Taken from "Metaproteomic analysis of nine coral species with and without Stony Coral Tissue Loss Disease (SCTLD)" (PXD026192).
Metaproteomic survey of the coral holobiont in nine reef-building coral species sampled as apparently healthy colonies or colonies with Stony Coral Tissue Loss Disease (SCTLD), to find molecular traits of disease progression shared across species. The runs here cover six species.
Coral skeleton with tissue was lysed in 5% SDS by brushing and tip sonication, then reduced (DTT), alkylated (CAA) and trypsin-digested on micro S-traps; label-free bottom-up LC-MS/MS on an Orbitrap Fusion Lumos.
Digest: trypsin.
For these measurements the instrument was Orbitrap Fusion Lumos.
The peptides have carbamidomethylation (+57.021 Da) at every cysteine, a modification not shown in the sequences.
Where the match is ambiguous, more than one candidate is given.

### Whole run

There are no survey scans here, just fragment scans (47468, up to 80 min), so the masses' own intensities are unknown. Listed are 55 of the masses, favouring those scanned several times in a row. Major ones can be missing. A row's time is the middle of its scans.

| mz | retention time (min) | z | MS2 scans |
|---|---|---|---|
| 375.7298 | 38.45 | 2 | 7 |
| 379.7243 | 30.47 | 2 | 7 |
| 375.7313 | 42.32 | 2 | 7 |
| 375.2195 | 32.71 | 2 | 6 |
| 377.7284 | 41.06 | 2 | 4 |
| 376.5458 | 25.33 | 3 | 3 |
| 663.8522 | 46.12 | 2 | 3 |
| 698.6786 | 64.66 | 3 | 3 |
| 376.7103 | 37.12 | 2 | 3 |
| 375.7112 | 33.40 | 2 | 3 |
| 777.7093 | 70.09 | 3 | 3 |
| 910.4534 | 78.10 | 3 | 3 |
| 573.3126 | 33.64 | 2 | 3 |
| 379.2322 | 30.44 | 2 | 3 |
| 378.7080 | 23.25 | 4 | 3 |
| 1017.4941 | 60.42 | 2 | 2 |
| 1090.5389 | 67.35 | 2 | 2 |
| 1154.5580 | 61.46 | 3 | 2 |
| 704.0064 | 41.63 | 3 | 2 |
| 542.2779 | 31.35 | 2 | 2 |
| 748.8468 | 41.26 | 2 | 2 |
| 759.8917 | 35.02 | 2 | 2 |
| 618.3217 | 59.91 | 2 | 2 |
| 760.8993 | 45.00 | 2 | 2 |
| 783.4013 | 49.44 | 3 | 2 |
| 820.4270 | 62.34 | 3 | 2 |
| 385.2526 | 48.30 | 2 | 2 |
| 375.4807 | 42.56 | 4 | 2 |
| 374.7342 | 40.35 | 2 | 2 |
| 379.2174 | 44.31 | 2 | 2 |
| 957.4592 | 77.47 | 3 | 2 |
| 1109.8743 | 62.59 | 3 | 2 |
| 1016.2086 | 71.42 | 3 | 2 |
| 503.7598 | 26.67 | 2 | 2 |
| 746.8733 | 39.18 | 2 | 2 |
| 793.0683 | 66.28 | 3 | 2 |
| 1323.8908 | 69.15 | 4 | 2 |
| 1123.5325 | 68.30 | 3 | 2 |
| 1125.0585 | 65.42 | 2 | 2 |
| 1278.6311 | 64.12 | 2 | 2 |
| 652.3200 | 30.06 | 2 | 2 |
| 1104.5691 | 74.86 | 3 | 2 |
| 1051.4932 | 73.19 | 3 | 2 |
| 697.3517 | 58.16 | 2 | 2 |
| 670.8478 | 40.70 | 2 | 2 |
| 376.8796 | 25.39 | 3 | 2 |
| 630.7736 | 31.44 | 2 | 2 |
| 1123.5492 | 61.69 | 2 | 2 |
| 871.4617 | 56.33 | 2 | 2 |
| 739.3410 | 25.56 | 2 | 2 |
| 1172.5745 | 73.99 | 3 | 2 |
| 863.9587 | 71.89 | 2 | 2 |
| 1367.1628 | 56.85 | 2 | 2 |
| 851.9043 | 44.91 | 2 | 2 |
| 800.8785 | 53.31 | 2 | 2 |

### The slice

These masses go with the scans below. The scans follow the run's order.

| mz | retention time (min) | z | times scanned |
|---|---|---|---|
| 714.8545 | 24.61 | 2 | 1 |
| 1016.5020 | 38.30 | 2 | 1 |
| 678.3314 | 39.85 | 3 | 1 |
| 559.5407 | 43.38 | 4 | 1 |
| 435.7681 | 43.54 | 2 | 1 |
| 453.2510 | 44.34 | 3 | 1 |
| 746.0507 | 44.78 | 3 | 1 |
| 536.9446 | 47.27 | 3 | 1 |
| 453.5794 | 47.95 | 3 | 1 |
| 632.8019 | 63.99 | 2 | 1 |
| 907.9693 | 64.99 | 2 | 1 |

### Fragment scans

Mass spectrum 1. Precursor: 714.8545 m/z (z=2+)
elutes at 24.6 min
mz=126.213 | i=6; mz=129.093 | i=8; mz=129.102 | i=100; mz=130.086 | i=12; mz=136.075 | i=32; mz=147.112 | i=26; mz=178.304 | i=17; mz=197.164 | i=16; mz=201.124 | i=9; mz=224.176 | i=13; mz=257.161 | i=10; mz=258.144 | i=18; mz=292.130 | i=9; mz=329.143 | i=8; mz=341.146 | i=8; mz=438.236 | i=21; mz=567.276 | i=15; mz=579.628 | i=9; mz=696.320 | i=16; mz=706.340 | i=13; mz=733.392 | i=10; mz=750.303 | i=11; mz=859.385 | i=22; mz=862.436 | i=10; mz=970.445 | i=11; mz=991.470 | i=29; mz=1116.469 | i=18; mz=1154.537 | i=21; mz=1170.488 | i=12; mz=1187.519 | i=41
Leading candidate: KLAEQYEEYQK
Confidence: 99%
Peak labels:
mz=126.213 | i=6 | label=?; mz=129.093 | i=8 | label=?; mz=129.102 | i=100 | label=y1-H2O; mz=130.086 | i=12 | label=y1-NH3; mz=136.075 | i=32 | label=immonium Y; mz=147.112 | i=26 | label=y1; mz=178.304 | i=17 | label=?; mz=197.164 | i=16 | label=?; mz=201.124 | i=9 | label=?; mz=224.176 | i=13 | label=b2-H2O; mz=257.161 | i=10 | label=y2-H2O; mz=258.144 | i=18 | label=y2-NH3; mz=292.130 | i=9 | label=internal QY; mz=329.143 | i=8 | label=internal AEQ; mz=341.146 | i=8 | label=?; mz=438.236 | i=21 | label=y3; mz=567.276 | i=15 | label=y4; mz=579.628 | i=9 | label=?; mz=696.320 | i=16 | label=y5; mz=706.340 | i=13 | label=parent-NH3++; mz=733.392 | i=10 | label=b6; mz=750.303 | i=11 | label=?; mz=859.385 | i=22 | label=y6; mz=862.436 | i=10 | label=b7; mz=970.445 | i=11 | label=?; mz=991.470 | i=29 | label=b8; mz=1116.469 | i=18 | label=y8; mz=1154.537 | i=21 | label=b9; mz=1170.488 | i=12 | label=y9-NH3; mz=1187.519 | i=41 | label=y9

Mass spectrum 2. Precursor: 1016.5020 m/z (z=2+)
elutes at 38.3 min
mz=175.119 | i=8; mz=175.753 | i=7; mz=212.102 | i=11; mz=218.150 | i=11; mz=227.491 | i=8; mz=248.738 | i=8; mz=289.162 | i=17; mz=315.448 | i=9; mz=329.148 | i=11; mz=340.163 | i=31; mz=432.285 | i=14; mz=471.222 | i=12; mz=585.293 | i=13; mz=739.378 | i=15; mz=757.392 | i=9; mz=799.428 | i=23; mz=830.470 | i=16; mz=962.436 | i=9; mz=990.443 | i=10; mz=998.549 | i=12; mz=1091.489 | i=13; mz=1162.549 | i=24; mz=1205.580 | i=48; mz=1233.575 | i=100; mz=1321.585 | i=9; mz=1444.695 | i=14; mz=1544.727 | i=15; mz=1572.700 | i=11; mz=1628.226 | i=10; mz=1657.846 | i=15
Leading candidate: RGDLMGCSITAAPNQIEAK
Confidence: 90%
Peak labels:
mz=175.119 | i=8 | label=?; mz=175.753 | i=7 | label=?; mz=212.102 | i=11 | label=internal PN; mz=218.150 | i=11 | label=y2; mz=227.491 | i=8 | label=?; mz=248.738 | i=8 | label=?; mz=289.162 | i=17 | label=?; mz=315.448 | i=9 | label=?; mz=329.148 | i=11 | label=?; mz=340.163 | i=31 | label=internal PNQ; mz=432.285 | i=14 | label=?; mz=471.222 | i=12 | label=?; mz=585.293 | i=13 | label=?; mz=739.378 | i=15 | label=?; mz=757.392 | i=9 | label=?; mz=799.428 | i=23 | label=y7; mz=830.470 | i=16 | label=?; mz=962.436 | i=9 | label=?; mz=990.443 | i=10 | label=b9; mz=998.549 | i=12 | label=?; mz=1091.489 | i=13 | label=b10; mz=1162.549 | i=24 | label=b11; mz=1205.580 | i=48 | label=a12; mz=1233.575 | i=100 | label=b12; mz=1321.585 | i=9 | label=?; mz=1444.695 | i=14 | label=b14; mz=1544.727 | i=15 | label=a15; mz=1572.700 | i=11 | label=b15; mz=1628.226 | i=10 | label=?; mz=1657.846 | i=15 | label=?

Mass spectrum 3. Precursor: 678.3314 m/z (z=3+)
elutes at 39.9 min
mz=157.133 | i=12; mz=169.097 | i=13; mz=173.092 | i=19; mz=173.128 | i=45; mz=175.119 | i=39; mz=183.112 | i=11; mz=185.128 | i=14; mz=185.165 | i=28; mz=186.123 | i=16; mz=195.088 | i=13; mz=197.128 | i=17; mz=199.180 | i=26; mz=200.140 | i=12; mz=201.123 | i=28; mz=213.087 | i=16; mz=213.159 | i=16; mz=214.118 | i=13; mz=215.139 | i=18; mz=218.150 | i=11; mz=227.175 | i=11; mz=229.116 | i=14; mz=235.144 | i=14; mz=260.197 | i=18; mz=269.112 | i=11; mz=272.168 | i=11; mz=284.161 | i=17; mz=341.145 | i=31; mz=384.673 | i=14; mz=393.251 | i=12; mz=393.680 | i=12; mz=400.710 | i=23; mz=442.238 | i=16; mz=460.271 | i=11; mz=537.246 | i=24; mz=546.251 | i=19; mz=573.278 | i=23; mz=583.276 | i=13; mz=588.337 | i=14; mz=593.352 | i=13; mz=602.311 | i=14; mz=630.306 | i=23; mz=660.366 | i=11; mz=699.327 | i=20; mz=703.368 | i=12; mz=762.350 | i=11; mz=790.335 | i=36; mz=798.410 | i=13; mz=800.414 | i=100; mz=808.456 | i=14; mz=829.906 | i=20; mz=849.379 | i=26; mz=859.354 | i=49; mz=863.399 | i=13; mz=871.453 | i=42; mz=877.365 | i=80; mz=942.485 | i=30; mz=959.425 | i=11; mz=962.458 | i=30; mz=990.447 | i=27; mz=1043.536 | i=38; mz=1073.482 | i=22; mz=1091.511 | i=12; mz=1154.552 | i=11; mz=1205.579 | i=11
Relative to scan 2, the neutral mass is about 0.98 Da heavier. The peaks in common include scan 2's b9, b10 and y2. Shifted by that mass: that scan's y7 to 800.414.
Leading candidate: RGDLMGCSITAAPN(+0.98)QIEAK
Confidence: 98%
Peak labels:
mz=157.133 | i=12 | label=?; mz=169.097 | i=13 | label=internal AP; mz=173.092 | i=19 | label=internal TA; mz=173.128 | i=45 | label=?; mz=175.119 | i=39 | label=?; mz=183.112 | i=11 | label=?; mz=185.128 | i=14 | label=?; mz=185.165 | i=28 | label=?; mz=186.123 | i=16 | label=?; mz=195.088 | i=13 | label=?; mz=197.128 | i=17 | label=internal IT-H2O; mz=199.180 | i=26 | label=?; mz=200.140 | i=12 | label=y2-H2O; mz=201.123 | i=28 | label=y2-NH3; mz=213.087 | i=16 | label=internal PN(+0.98); mz=213.159 | i=16 | label=?; mz=214.118 | i=13 | label=?; mz=215.139 | i=18 | label=internal IT; mz=218.150 | i=11 | label=y2; mz=227.175 | i=11 | label=?; mz=229.116 | i=14 | label=internal DL; mz=235.144 | i=14 | label=?; mz=260.197 | i=18 | label=?; mz=269.112 | i=11 | label=?; mz=272.168 | i=11 | label=?; mz=284.161 | i=17 | label=?; mz=341.145 | i=31 | label=internal PN(+0.98)Q; mz=384.673 | i=14 | label=?; mz=393.251 | i=12 | label=?; mz=393.680 | i=12 | label=?; mz=400.710 | i=23 | label=y7++; mz=442.238 | i=16 | label=b4; mz=460.271 | i=11 | label=y4; mz=537.246 | i=24 | label=b10-H2O++; mz=546.251 | i=19 | label=b10++; mz=573.278 | i=23 | label=b5; mz=583.276 | i=13 | label=internal PN(+0.98)QIE; mz=588.337 | i=14 | label=y5; mz=593.352 | i=13 | label=?; mz=602.311 | i=14 | label=a6; mz=630.306 | i=23 | label=b6; mz=660.366 | i=11 | label=?; mz=699.327 | i=20 | label=?; mz=703.368 | i=12 | label=y6; mz=762.350 | i=11 | label=?; mz=790.335 | i=36 | label=b7; mz=798.410 | i=13 | label=?; mz=800.414 | i=100 | label=y7; mz=808.456 | i=14 | label=?; mz=829.906 | i=20 | label=?; mz=849.379 | i=26 | label=?; mz=859.354 | i=49 | label=b8-H2O; mz=863.399 | i=13 | label=?; mz=871.453 | i=42 | label=y8; mz=877.365 | i=80 | label=b8; mz=942.485 | i=30 | label=y9; mz=959.425 | i=11 | label=?; mz=962.458 | i=30 | label=a9; mz=990.447 | i=27 | label=b9; mz=1043.536 | i=38 | label=y10; mz=1073.482 | i=22 | label=b10-H2O; mz=1091.511 | i=12 | label=b10; mz=1154.552 | i=11 | label=?; mz=1205.579 | i=11 | label=?

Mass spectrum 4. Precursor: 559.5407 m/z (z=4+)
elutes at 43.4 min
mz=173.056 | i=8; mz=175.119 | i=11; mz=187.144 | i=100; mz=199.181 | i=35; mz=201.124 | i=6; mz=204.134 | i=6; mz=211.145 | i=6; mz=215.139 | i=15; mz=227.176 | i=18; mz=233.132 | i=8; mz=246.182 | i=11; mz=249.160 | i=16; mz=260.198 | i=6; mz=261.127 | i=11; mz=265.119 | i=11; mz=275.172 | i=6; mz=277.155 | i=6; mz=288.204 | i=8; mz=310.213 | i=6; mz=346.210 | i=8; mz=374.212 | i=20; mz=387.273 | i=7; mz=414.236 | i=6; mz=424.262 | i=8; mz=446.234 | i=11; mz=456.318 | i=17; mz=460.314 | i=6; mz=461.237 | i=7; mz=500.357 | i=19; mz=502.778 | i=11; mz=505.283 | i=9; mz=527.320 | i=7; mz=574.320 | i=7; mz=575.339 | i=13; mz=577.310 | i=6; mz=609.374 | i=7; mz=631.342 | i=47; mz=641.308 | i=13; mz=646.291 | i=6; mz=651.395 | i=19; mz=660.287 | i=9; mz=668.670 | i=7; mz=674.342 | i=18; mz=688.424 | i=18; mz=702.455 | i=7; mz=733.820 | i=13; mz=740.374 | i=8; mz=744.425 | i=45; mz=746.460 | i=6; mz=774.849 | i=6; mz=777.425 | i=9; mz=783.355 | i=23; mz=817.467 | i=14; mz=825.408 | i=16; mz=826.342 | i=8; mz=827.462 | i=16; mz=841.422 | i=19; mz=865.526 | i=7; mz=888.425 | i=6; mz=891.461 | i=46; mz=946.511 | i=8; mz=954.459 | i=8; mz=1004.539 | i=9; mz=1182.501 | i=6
Leading candidate: TIAADHSTQDLENHFVPLVK
Confidence: 60%
Also possible: something unlisted 40%
Peak labels:
mz=173.056 | i=8 | label=?; mz=175.119 | i=11 | label=?; mz=187.144 | i=100 | label=a2; mz=199.181 | i=35 | label=?; mz=201.124 | i=6 | label=?; mz=204.134 | i=6 | label=?; mz=211.145 | i=6 | label=?; mz=215.139 | i=15 | label=b2; mz=227.176 | i=18 | label=?; mz=233.132 | i=8 | label=?; mz=246.182 | i=11 | label=y2; mz=249.160 | i=16 | label=?; mz=260.198 | i=6 | label=?; mz=261.127 | i=11 | label=?; mz=265.119 | i=11 | label=?; mz=275.172 | i=6 | label=?; mz=277.155 | i=6 | label=?; mz=288.204 | i=8 | label=?; mz=310.213 | i=6 | label=?; mz=346.210 | i=8 | label=?; mz=374.212 | i=20 | label=?; mz=387.273 | i=7 | label=?; mz=414.236 | i=6 | label=?; mz=424.262 | i=8 | label=?; mz=446.234 | i=11 | label=?; mz=456.318 | i=17 | label=y4; mz=460.314 | i=6 | label=?; mz=461.237 | i=7 | label=?; mz=500.357 | i=19 | label=?; mz=502.778 | i=11 | label=?; mz=505.283 | i=9 | label=?; mz=527.320 | i=7 | label=?; mz=574.320 | i=7 | label=?; mz=575.339 | i=13 | label=?; mz=577.310 | i=6 | label=?; mz=609.374 | i=7 | label=?; mz=631.342 | i=47 | label=?; mz=641.308 | i=13 | label=?; mz=646.291 | i=6 | label=?; mz=651.395 | i=19 | label=?; mz=660.287 | i=9 | label=?; mz=668.670 | i=7 | label=?; mz=674.342 | i=18 | label=y18+++; mz=688.424 | i=18 | label=?; mz=702.455 | i=7 | label=y6; mz=733.820 | i=13 | label=?; mz=740.374 | i=8 | label=?; mz=744.425 | i=45 | label=?; mz=746.460 | i=6 | label=?; mz=774.849 | i=6 | label=?; mz=777.425 | i=9 | label=?; mz=783.355 | i=23 | label=?; mz=817.467 | i=14 | label=?; mz=825.408 | i=16 | label=?; mz=826.342 | i=8 | label=?; mz=827.462 | i=16 | label=?; mz=841.422 | i=19 | label=?; mz=865.526 | i=7 | label=?; mz=888.425 | i=6 | label=?; mz=891.461 | i=46 | label=?; mz=946.511 | i=8 | label=?; mz=954.459 | i=8 | label=?; mz=1004.539 | i=9 | label=?; mz=1182.501 | i=6 | label=?
Likely co-fragmented peptide: GDEELDSLIK (2+), giving b2 at 173.056; y2 at 260.198; y4 at 460.314; y5 at 575.339; y6 at 688.424; y7 at 817.467; y8 at 946.511

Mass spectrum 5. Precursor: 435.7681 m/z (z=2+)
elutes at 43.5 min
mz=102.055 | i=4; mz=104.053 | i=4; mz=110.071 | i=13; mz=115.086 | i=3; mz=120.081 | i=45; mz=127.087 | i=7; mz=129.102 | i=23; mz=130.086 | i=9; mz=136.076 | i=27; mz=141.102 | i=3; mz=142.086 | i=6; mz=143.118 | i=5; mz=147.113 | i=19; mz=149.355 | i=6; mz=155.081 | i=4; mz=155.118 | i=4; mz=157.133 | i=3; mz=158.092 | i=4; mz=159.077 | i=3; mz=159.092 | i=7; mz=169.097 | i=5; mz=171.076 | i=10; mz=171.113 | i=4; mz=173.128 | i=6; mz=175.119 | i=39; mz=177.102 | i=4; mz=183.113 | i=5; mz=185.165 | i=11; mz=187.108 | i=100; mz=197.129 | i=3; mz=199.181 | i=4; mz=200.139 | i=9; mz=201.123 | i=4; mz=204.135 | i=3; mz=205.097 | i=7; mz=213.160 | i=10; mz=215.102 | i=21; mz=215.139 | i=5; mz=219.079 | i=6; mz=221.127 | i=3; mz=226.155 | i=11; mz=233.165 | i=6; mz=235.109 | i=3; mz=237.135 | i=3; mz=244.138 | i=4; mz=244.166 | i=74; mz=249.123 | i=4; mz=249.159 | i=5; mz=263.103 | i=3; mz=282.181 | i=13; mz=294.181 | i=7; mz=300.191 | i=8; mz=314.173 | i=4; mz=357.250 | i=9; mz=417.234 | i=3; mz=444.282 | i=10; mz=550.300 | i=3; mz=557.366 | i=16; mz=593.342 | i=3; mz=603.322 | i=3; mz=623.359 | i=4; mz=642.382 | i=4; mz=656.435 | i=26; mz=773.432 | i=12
Leading candidate: DVVLSLPK
Confidence: 99%
Peak labels:
mz=102.055 | i=4 | label=?; mz=104.053 | i=4 | label=?; mz=110.071 | i=13 | label=?; mz=115.086 | i=3 | label=?; mz=120.081 | i=45 | label=?; mz=127.087 | i=7 | label=?; mz=129.102 | i=23 | label=y1-H2O; mz=130.086 | i=9 | label=y1-NH3; mz=136.076 | i=27 | label=?; mz=141.102 | i=3 | label=?; mz=142.086 | i=6 | label=?; mz=143.118 | i=5 | label=?; mz=147.113 | i=19 | label=y1; mz=149.355 | i=6 | label=?; mz=155.081 | i=4 | label=?; mz=155.118 | i=4 | label=?; mz=157.133 | i=3 | label=?; mz=158.092 | i=4 | label=?; mz=159.077 | i=3 | label=?; mz=159.092 | i=7 | label=?; mz=169.097 | i=5 | label=?; mz=171.076 | i=10 | label=?; mz=171.113 | i=4 | label=?; mz=173.128 | i=6 | label=internal LS-CO; mz=175.119 | i=39 | label=?; mz=177.102 | i=4 | label=?; mz=183.113 | i=5 | label=internal LS-H2O; mz=185.165 | i=11 | label=internal VL-CO; mz=187.108 | i=100 | label=a2; mz=197.129 | i=3 | label=?; mz=199.181 | i=4 | label=?; mz=200.139 | i=9 | label=?; mz=201.123 | i=4 | label=internal LS; mz=204.135 | i=3 | label=?; mz=205.097 | i=7 | label=?; mz=213.160 | i=10 | label=internal VL; mz=215.102 | i=21 | label=b2; mz=215.139 | i=5 | label=?; mz=219.079 | i=6 | label=?; mz=221.127 | i=3 | label=?; mz=226.155 | i=11 | label=y2-H2O; mz=233.165 | i=6 | label=?; mz=235.109 | i=3 | label=?; mz=237.135 | i=3 | label=?; mz=244.138 | i=4 | label=?; mz=244.166 | i=74 | label=y2; mz=249.123 | i=4 | label=?; mz=249.159 | i=5 | label=?; mz=263.103 | i=3 | label=?; mz=282.181 | i=13 | label=internal VLS-H2O; mz=294.181 | i=7 | label=?; mz=300.191 | i=8 | label=internal VLS; mz=314.173 | i=4 | label=b3; mz=357.250 | i=9 | label=y3; mz=417.234 | i=3 | label=?; mz=444.282 | i=10 | label=y4; mz=550.300 | i=3 | label=?; mz=557.366 | i=16 | label=y5; mz=593.342 | i=3 | label=?; mz=603.322 | i=3 | label=?; mz=623.359 | i=4 | label=?; mz=642.382 | i=4 | label=?; mz=656.435 | i=26 | label=y6; mz=773.432 | i=12 | label=?

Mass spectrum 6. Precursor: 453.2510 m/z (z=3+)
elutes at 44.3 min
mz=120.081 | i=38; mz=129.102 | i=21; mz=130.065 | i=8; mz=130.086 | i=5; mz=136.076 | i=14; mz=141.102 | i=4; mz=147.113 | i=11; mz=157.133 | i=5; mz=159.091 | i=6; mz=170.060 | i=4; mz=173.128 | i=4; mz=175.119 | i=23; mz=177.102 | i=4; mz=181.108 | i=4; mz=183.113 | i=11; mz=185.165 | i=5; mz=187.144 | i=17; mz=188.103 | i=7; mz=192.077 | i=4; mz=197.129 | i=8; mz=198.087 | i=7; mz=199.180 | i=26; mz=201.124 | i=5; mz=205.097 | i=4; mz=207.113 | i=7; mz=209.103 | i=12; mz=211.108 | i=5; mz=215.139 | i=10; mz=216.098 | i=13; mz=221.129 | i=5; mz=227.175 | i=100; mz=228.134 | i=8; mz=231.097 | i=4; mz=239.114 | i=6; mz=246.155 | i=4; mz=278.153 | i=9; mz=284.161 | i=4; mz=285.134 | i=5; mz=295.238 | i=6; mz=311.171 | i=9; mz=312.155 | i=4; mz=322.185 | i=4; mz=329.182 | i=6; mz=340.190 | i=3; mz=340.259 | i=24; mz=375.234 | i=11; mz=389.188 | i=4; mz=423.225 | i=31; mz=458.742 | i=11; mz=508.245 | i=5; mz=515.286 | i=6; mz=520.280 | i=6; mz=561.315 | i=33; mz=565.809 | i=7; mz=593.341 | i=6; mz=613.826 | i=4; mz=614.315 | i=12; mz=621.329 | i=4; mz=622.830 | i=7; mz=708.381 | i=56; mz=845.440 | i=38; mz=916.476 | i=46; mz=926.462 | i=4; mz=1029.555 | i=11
Leading candidate: INTLAHFWTVR
Confidence: 99%
Peak labels:
mz=120.081 | i=38 | label=immonium F; mz=129.102 | i=21 | label=?; mz=130.065 | i=8 | label=?; mz=130.086 | i=5 | label=?; mz=136.076 | i=14 | label=?; mz=141.102 | i=4 | label=?; mz=147.113 | i=11 | label=?; mz=157.133 | i=5 | label=?; mz=159.091 | i=6 | label=immonium W; mz=170.060 | i=4 | label=?; mz=173.128 | i=4 | label=internal TV-CO; mz=175.119 | i=23 | label=y1; mz=177.102 | i=4 | label=?; mz=181.108 | i=4 | label=internal AH-CO; mz=183.113 | i=11 | label=internal TV-H2O; mz=185.165 | i=5 | label=?; mz=187.144 | i=17 | label=internal TL-CO; mz=188.103 | i=7 | label=internal NT-CO; mz=192.077 | i=4 | label=?; mz=197.129 | i=8 | label=internal TL-H2O; mz=198.087 | i=7 | label=internal NT-H2O; mz=199.180 | i=26 | label=?; mz=201.124 | i=5 | label=internal TV; mz=205.097 | i=4 | label=?; mz=207.113 | i=7 | label=?; mz=209.103 | i=12 | label=internal AH; mz=211.108 | i=5 | label=b2-NH3; mz=215.139 | i=10 | label=internal TL; mz=216.098 | i=13 | label=internal NT; mz=221.129 | i=5 | label=?; mz=227.175 | i=100 | label=?; mz=228.134 | i=8 | label=b2; mz=231.097 | i=4 | label=?; mz=239.114 | i=6 | label=?; mz=246.155 | i=4 | label=?; mz=278.153 | i=9 | label=?; mz=284.161 | i=4 | label=?; mz=285.134 | i=5 | label=internal HF; mz=295.238 | i=6 | label=?; mz=311.171 | i=9 | label=b3-H2O; mz=312.155 | i=4 | label=b3-NH3; mz=322.185 | i=4 | label=internal LAH; mz=329.182 | i=6 | label=b3; mz=340.190 | i=3 | label=?; mz=340.259 | i=24 | label=?; mz=375.234 | i=11 | label=y3; mz=389.188 | i=4 | label=?; mz=423.225 | i=31 | label=y6++; mz=458.742 | i=11 | label=y7++; mz=508.245 | i=5 | label=?; mz=515.286 | i=6 | label=y8++; mz=520.280 | i=6 | label=?; mz=561.315 | i=33 | label=y4; mz=565.809 | i=7 | label=y9++; mz=593.341 | i=6 | label=?; mz=613.826 | i=4 | label=y10-H2O++; mz=614.315 | i=12 | label=y10-NH3++; mz=621.329 | i=4 | label=?; mz=622.830 | i=7 | label=y10++; mz=708.381 | i=56 | label=y5; mz=845.440 | i=38 | label=y6; mz=916.476 | i=46 | label=y7; mz=926.462 | i=4 | label=?; mz=1029.555 | i=11 | label=y8

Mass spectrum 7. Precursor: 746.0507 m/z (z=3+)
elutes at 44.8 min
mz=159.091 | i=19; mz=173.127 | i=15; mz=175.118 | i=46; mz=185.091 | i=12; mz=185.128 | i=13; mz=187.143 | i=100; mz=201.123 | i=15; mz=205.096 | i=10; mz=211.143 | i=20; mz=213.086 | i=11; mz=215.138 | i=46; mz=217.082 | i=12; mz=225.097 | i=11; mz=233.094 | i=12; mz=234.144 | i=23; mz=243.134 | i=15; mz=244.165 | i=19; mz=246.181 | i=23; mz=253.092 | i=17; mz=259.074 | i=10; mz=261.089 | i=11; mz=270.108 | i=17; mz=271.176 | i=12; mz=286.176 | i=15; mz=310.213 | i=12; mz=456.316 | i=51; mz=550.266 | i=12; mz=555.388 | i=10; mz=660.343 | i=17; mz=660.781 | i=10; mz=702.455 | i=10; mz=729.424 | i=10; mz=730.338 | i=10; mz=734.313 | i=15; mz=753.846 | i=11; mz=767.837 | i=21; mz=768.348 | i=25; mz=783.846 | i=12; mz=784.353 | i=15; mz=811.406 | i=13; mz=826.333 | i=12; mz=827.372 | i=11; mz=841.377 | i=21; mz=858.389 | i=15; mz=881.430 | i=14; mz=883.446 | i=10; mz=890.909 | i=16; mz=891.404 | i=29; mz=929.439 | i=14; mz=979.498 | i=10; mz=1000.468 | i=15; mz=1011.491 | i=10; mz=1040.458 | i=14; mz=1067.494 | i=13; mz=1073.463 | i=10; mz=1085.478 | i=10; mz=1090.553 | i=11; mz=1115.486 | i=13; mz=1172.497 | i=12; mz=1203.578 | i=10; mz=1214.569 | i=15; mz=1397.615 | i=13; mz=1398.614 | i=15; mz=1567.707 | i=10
Leading candidate: TIAADHSTQDLEN(+0.98)HFVPLVK
Confidence: 80%
Also possible: something unlisted 20%
Peak labels:
mz=159.091 | i=19 | label=?; mz=173.127 | i=15 | label=?; mz=175.118 | i=46 | label=?; mz=185.091 | i=12 | label=?; mz=185.128 | i=13 | label=?; mz=187.143 | i=100 | label=a2; mz=201.123 | i=15 | label=?; mz=205.096 | i=10 | label=?; mz=211.143 | i=20 | label=?; mz=213.086 | i=11 | label=?; mz=215.138 | i=46 | label=b2; mz=217.082 | i=12 | label=?; mz=225.097 | i=11 | label=?; mz=233.094 | i=12 | label=?; mz=234.144 | i=23 | label=?; mz=243.134 | i=15 | label=?; mz=244.165 | i=19 | label=?; mz=246.181 | i=23 | label=y2; mz=253.092 | i=17 | label=?; mz=259.074 | i=10 | label=?; mz=261.089 | i=11 | label=?; mz=270.108 | i=17 | label=?; mz=271.176 | i=12 | label=?; mz=286.176 | i=15 | label=b3; mz=310.213 | i=12 | label=internal VPL; mz=456.316 | i=51 | label=y4; mz=550.266 | i=12 | label=?; mz=555.388 | i=10 | label=y5; mz=660.343 | i=17 | label=?; mz=660.781 | i=10 | label=?; mz=702.455 | i=10 | label=y6; mz=729.424 | i=10 | label=?; mz=730.338 | i=10 | label=?; mz=734.313 | i=15 | label=?; mz=753.846 | i=11 | label=?; mz=767.837 | i=21 | label=b14++; mz=768.348 | i=25 | label=?; mz=783.846 | i=12 | label=?; mz=784.353 | i=15 | label=?; mz=811.406 | i=13 | label=?; mz=826.333 | i=12 | label=?; mz=827.372 | i=11 | label=?; mz=841.377 | i=21 | label=b15++; mz=858.389 | i=15 | label=?; mz=881.430 | i=14 | label=?; mz=883.446 | i=10 | label=?; mz=890.909 | i=16 | label=b16++; mz=891.404 | i=29 | label=b16++ M+1; mz=929.439 | i=14 | label=?; mz=979.498 | i=10 | label=?; mz=1000.468 | i=15 | label=?; mz=1011.491 | i=10 | label=y18++; mz=1040.458 | i=14 | label=b10; mz=1067.494 | i=13 | label=?; mz=1073.463 | i=10 | label=?; mz=1085.478 | i=10 | label=?; mz=1090.553 | i=11 | label=?; mz=1115.486 | i=13 | label=?; mz=1172.497 | i=12 | label=?; mz=1203.578 | i=10 | label=?; mz=1214.569 | i=15 | label=?; mz=1397.615 | i=13 | label=b13; mz=1398.614 | i=15 | label=b13 M+1; mz=1567.707 | i=10 | label=?

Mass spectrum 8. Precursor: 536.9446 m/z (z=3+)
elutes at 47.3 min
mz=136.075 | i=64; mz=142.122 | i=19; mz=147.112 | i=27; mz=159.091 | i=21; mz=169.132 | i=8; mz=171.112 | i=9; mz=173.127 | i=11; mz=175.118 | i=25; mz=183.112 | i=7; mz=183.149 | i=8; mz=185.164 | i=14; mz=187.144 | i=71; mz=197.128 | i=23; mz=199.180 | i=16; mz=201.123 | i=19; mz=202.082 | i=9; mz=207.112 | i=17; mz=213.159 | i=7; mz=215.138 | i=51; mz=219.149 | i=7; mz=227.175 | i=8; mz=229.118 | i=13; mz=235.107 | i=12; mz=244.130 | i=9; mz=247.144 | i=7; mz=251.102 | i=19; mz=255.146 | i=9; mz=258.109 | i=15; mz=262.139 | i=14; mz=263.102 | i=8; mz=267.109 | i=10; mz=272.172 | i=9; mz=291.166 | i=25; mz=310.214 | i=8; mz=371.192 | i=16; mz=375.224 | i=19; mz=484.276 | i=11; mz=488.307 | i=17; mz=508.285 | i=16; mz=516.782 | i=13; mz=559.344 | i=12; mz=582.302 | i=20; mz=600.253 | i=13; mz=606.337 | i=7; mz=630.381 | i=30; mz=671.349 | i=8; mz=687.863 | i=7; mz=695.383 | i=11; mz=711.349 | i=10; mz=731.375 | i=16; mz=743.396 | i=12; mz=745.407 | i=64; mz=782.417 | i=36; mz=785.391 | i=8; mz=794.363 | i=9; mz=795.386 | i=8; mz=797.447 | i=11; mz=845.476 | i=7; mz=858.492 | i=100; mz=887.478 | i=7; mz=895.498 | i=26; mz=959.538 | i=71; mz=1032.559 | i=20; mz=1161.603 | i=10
Leading candidate: FSNVEHLSIYFPR
Confidence: 99%
Peak labels:
mz=136.075 | i=64 | label=immonium Y; mz=142.122 | i=19 | label=?; mz=147.112 | i=27 | label=?; mz=159.091 | i=21 | label=?; mz=169.132 | i=8 | label=?; mz=171.112 | i=9 | label=?; mz=173.127 | i=11 | label=?; mz=175.118 | i=25 | label=y1; mz=183.112 | i=7 | label=?; mz=183.149 | i=8 | label=?; mz=185.164 | i=14 | label=?; mz=187.144 | i=71 | label=?; mz=197.128 | i=23 | label=?; mz=199.180 | i=16 | label=?; mz=201.123 | i=19 | label=?; mz=202.082 | i=9 | label=?; mz=207.112 | i=17 | label=a2; mz=213.159 | i=7 | label=?; mz=215.138 | i=51 | label=?; mz=219.149 | i=7 | label=?; mz=227.175 | i=8 | label=?; mz=229.118 | i=13 | label=?; mz=235.107 | i=12 | label=b2; mz=244.130 | i=9 | label=?; mz=247.144 | i=7 | label=?; mz=251.102 | i=19 | label=?; mz=255.146 | i=9 | label=y2-NH3; mz=258.109 | i=15 | label=?; mz=262.139 | i=14 | label=?; mz=263.102 | i=8 | label=?; mz=267.109 | i=10 | label=?; mz=272.172 | i=9 | label=y2; mz=291.166 | i=25 | label=?; mz=310.214 | i=8 | label=?; mz=371.192 | i=16 | label=?; mz=375.224 | i=19 | label=?; mz=484.276 | i=11 | label=?; mz=488.307 | i=17 | label=?; mz=508.285 | i=16 | label=?; mz=516.782 | i=13 | label=y8++; mz=559.344 | i=12 | label=?; mz=582.302 | i=20 | label=y4; mz=600.253 | i=13 | label=?; mz=606.337 | i=7 | label=?; mz=630.381 | i=30 | label=?; mz=671.349 | i=8 | label=?; mz=687.863 | i=7 | label=y11++; mz=695.383 | i=11 | label=y5; mz=711.349 | i=10 | label=?; mz=731.375 | i=16 | label=y12++; mz=743.396 | i=12 | label=?; mz=745.407 | i=64 | label=?; mz=782.417 | i=36 | label=y6; mz=785.391 | i=8 | label=?; mz=794.363 | i=9 | label=?; mz=795.386 | i=8 | label=?; mz=797.447 | i=11 | label=?; mz=845.476 | i=7 | label=?; mz=858.492 | i=100 | label=?; mz=887.478 | i=7 | label=?; mz=895.498 | i=26 | label=y7; mz=959.538 | i=71 | label=?; mz=1032.559 | i=20 | label=y8; mz=1161.603 | i=10 | label=y9

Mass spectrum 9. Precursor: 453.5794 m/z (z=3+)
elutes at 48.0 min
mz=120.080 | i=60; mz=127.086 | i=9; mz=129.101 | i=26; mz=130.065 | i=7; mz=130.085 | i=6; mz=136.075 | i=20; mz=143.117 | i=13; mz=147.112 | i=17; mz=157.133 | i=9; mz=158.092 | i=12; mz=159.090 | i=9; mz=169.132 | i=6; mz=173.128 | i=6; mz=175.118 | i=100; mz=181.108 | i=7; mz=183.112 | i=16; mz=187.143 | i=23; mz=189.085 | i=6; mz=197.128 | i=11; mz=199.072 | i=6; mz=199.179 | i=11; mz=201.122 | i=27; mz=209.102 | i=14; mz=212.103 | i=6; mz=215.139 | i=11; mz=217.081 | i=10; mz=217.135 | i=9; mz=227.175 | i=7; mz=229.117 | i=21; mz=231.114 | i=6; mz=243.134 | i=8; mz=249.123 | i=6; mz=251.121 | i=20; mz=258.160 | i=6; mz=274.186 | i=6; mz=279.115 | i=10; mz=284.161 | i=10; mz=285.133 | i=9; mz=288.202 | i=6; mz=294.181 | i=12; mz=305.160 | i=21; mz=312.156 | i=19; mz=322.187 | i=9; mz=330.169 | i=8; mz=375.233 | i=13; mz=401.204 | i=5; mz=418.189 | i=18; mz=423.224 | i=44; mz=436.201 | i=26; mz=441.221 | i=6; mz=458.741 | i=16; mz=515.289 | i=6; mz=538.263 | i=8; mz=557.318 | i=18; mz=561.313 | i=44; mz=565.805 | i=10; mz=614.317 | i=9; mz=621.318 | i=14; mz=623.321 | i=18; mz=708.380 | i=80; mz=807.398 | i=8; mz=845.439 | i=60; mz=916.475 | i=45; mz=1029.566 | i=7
Compared with scan 6, the neutral mass is about 0.99 Da heavier. Recurring here: that scan's y4, y5, y6, y6++, y7, y7++, y8 and y9++. Moved by the same mass, divided by the ion's charge: scan 6's b2 to 229.117, b3 to 330.169, y10++ to 623.321.
Leading candidate: IN(+0.98)TLAHFWTVR
Confidence: 99%
Peak labels:
mz=120.080 | i=60 | label=immonium F; mz=127.086 | i=9 | label=?; mz=129.101 | i=26 | label=?; mz=130.065 | i=7 | label=?; mz=130.085 | i=6 | label=?; mz=136.075 | i=20 | label=?; mz=143.117 | i=13 | label=?; mz=147.112 | i=17 | label=?; mz=157.133 | i=9 | label=?; mz=158.092 | i=12 | label=y1-NH3; mz=159.090 | i=9 | label=immonium W; mz=169.132 | i=6 | label=?; mz=173.128 | i=6 | label=?; mz=175.118 | i=100 | label=y1; mz=181.108 | i=7 | label=internal AH-CO; mz=183.112 | i=16 | label=?; mz=187.143 | i=23 | label=internal TL-CO; mz=189.085 | i=6 | label=internal N(+0.98)T-CO; mz=197.128 | i=11 | label=internal TL-H2O; mz=199.072 | i=6 | label=internal N(+0.98)T-H2O; mz=199.179 | i=11 | label=?; mz=201.122 | i=27 | label=a2; mz=209.102 | i=14 | label=internal AH; mz=212.103 | i=6 | label=?; mz=215.139 | i=11 | label=internal TL; mz=217.081 | i=10 | label=internal N(+0.98)T; mz=217.135 | i=9 | label=?; mz=227.175 | i=7 | label=?; mz=229.117 | i=21 | label=b2; mz=231.114 | i=6 | label=?; mz=243.134 | i=8 | label=?; mz=249.123 | i=6 | label=?; mz=251.121 | i=20 | label=?; mz=258.160 | i=6 | label=?; mz=274.186 | i=6 | label=y2; mz=279.115 | i=10 | label=?; mz=284.161 | i=10 | label=?; mz=285.133 | i=9 | label=internal HF; mz=288.202 | i=6 | label=?; mz=294.181 | i=12 | label=?; mz=305.160 | i=21 | label=?; mz=312.156 | i=19 | label=b3-H2O; mz=322.187 | i=9 | label=internal LAH; mz=330.169 | i=8 | label=b3; mz=375.233 | i=13 | label=y3; mz=401.204 | i=5 | label=internal N(+0.98)TLA; mz=418.189 | i=18 | label=?; mz=423.224 | i=44 | label=y6++; mz=436.201 | i=26 | label=?; mz=441.221 | i=6 | label=?; mz=458.741 | i=16 | label=y7++; mz=515.289 | i=6 | label=?; mz=538.263 | i=8 | label=?; mz=557.318 | i=18 | label=?; mz=561.313 | i=44 | label=y4; mz=565.805 | i=10 | label=y9++; mz=614.317 | i=9 | label=y10-H2O++; mz=621.318 | i=14 | label=?; mz=623.321 | i=18 | label=y10++; mz=708.380 | i=80 | label=y5; mz=807.398 | i=8 | label=?; mz=845.439 | i=60 | label=y6; mz=916.475 | i=45 | label=y7; mz=1029.566 | i=7 | label=y8

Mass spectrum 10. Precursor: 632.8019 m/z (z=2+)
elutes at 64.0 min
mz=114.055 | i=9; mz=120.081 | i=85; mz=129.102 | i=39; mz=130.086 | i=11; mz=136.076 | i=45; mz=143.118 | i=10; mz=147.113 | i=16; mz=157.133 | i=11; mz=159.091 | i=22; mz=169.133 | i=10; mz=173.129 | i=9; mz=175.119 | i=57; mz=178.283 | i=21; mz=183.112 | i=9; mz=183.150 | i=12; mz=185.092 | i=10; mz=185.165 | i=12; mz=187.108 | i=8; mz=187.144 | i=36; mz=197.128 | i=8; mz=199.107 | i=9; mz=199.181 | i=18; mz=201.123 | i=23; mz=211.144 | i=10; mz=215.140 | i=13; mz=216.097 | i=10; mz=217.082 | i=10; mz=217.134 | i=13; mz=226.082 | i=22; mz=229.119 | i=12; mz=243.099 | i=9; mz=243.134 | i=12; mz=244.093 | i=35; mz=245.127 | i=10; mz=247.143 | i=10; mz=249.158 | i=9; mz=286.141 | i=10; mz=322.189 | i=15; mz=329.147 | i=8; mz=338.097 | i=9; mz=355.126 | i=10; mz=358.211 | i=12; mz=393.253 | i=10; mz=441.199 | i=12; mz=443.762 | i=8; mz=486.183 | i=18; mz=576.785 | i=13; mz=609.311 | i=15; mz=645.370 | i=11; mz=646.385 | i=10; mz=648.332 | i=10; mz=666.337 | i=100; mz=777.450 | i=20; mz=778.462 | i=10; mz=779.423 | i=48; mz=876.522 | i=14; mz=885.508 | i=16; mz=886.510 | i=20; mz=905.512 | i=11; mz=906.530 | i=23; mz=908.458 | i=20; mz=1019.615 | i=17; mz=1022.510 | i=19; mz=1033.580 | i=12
Leading candidate: (+42.01)-AENELGTWFR
Confidence: 99%
Peak labels:
mz=114.055 | i=9 | label=b1; mz=120.081 | i=85 | label=immonium F; mz=129.102 | i=39 | label=?; mz=130.086 | i=11 | label=?; mz=136.076 | i=45 | label=?; mz=143.118 | i=10 | label=?; mz=147.113 | i=16 | label=?; mz=157.133 | i=11 | label=?; mz=159.091 | i=22 | label=immonium W; mz=169.133 | i=10 | label=?; mz=173.129 | i=9 | label=?; mz=175.119 | i=57 | label=y1; mz=178.283 | i=21 | label=?; mz=183.112 | i=9 | label=?; mz=183.150 | i=12 | label=?; mz=185.092 | i=10 | label=?; mz=185.165 | i=12 | label=?; mz=187.108 | i=8 | label=?; mz=187.144 | i=36 | label=?; mz=197.128 | i=8 | label=?; mz=199.107 | i=9 | label=?; mz=199.181 | i=18 | label=?; mz=201.123 | i=23 | label=?; mz=211.144 | i=10 | label=?; mz=215.140 | i=13 | label=?; mz=216.097 | i=10 | label=?; mz=217.082 | i=10 | label=?; mz=217.134 | i=13 | label=?; mz=226.082 | i=22 | label=?; mz=229.119 | i=12 | label=?; mz=243.099 | i=9 | label=b2; mz=243.134 | i=12 | label=?; mz=244.093 | i=35 | label=?; mz=245.127 | i=10 | label=?; mz=247.143 | i=10 | label=?; mz=249.158 | i=9 | label=?; mz=286.141 | i=10 | label=?; mz=322.189 | i=15 | label=y2; mz=329.147 | i=8 | label=a3; mz=338.097 | i=9 | label=?; mz=355.126 | i=10 | label=?; mz=358.211 | i=12 | label=?; mz=393.253 | i=10 | label=?; mz=441.199 | i=12 | label=?; mz=443.762 | i=8 | label=?; mz=486.183 | i=18 | label=b4; mz=576.785 | i=13 | label=?; mz=609.311 | i=15 | label=y4; mz=645.370 | i=11 | label=?; mz=646.385 | i=10 | label=?; mz=648.332 | i=10 | label=y5-H2O; mz=666.337 | i=100 | label=y5; mz=777.450 | i=20 | label=?; mz=778.462 | i=10 | label=?; mz=779.423 | i=48 | label=y6; mz=876.522 | i=14 | label=?; mz=885.508 | i=16 | label=?; mz=886.510 | i=20 | label=?; mz=905.512 | i=11 | label=?; mz=906.530 | i=23 | label=?; mz=908.458 | i=20 | label=y7; mz=1019.615 | i=17 | label=?; mz=1022.510 | i=19 | label=y8; mz=1033.580 | i=12 | label=?

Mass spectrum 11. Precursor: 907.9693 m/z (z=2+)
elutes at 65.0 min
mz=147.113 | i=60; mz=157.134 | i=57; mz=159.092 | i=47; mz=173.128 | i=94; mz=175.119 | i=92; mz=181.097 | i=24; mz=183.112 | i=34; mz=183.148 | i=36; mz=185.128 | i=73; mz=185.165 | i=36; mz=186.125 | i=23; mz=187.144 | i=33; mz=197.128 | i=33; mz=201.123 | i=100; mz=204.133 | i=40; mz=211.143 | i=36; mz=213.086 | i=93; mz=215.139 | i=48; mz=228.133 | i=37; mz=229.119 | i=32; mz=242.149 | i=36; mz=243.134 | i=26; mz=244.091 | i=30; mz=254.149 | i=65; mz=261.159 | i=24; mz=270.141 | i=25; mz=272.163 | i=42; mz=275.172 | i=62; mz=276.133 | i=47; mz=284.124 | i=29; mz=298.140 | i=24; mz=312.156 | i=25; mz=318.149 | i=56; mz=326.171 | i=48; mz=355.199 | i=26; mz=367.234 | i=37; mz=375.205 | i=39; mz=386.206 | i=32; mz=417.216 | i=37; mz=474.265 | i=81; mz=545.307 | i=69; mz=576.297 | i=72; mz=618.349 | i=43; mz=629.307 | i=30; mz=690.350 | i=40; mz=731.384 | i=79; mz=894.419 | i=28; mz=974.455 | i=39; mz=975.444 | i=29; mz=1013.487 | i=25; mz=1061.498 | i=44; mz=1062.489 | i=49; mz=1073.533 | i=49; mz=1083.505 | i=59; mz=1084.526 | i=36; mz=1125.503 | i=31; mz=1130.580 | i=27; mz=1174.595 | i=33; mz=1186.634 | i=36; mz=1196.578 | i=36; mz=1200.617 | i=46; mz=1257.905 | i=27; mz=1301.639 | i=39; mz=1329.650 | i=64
Leading candidate: ALSLEDLDNIWAAQAGK
Confidence: 99%
Peak labels:
mz=147.113 | i=60 | label=y1; mz=157.134 | i=57 | label=a2; mz=159.092 | i=47 | label=immonium W; mz=173.128 | i=94 | label=?; mz=175.119 | i=92 | label=?; mz=181.097 | i=24 | label=?; mz=183.112 | i=34 | label=?; mz=183.148 | i=36 | label=?; mz=185.128 | i=73 | label=b2; mz=185.165 | i=36 | label=?; mz=186.125 | i=23 | label=y2-H2O; mz=187.144 | i=33 | label=?; mz=197.128 | i=33 | label=?; mz=201.123 | i=100 | label=?; mz=204.133 | i=40 | label=y2; mz=211.143 | i=36 | label=?; mz=213.086 | i=93 | label=?; mz=215.139 | i=48 | label=?; mz=228.133 | i=37 | label=?; mz=229.119 | i=32 | label=?; mz=242.149 | i=36 | label=?; mz=243.134 | i=26 | label=?; mz=244.091 | i=30 | label=?; mz=254.149 | i=65 | label=b3-H2O; mz=261.159 | i=24 | label=?; mz=270.141 | i=25 | label=?; mz=272.163 | i=42 | label=b3; mz=275.172 | i=62 | label=y3; mz=276.133 | i=47 | label=?; mz=284.124 | i=29 | label=?; mz=298.140 | i=24 | label=?; mz=312.156 | i=25 | label=?; mz=318.149 | i=56 | label=?; mz=326.171 | i=48 | label=?; mz=355.199 | i=26 | label=?; mz=367.234 | i=37 | label=b4-H2O; mz=375.205 | i=39 | label=?; mz=386.206 | i=32 | label=y4-NH3; mz=417.216 | i=37 | label=?; mz=474.265 | i=81 | label=y5; mz=545.307 | i=69 | label=y6; mz=576.297 | i=72 | label=?; mz=618.349 | i=43 | label=?; mz=629.307 | i=30 | label=b6; mz=690.350 | i=40 | label=?; mz=731.384 | i=79 | label=y7; mz=894.419 | i=28 | label=?; mz=974.455 | i=39 | label=?; mz=975.444 | i=29 | label=?; mz=1013.487 | i=25 | label=?; mz=1061.498 | i=44 | label=?; mz=1062.489 | i=49 | label=?; mz=1073.533 | i=49 | label=y10; mz=1083.505 | i=59 | label=?; mz=1084.526 | i=36 | label=?; mz=1125.503 | i=31 | label=?; mz=1130.580 | i=27 | label=?; mz=1174.595 | i=33 | label=?; mz=1186.634 | i=36 | label=y11; mz=1196.578 | i=36 | label=?; mz=1200.617 | i=46 | label=?; mz=1257.905 | i=27 | label=?; mz=1301.639 | i=39 | label=y12; mz=1329.650 | i=64 | label=?

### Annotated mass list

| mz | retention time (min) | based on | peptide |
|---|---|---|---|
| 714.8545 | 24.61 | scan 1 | KLAEQYEEYQK |
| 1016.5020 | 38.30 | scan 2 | RGDLMGCSITAAPNQIEAK |
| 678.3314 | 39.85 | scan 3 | RGDLMGCSITAAPN(+0.98)QIEAK |
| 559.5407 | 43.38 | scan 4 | TIAADHSTQDLENHFVPLVK (uncertain) |
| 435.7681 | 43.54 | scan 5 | DVVLSLPK |
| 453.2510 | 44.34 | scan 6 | INTLAHFWTVR |
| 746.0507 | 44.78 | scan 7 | TIAADHSTQDLEN(+0.98)HFVPLVK (uncertain) |
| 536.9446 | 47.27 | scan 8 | FSNVEHLSIYFPR |
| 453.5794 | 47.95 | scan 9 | IN(+0.98)TLAHFWTVR |
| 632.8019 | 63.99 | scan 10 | (+42.01)-AENELGTWFR |
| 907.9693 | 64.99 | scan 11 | ALSLEDLDNIWAAQAGK |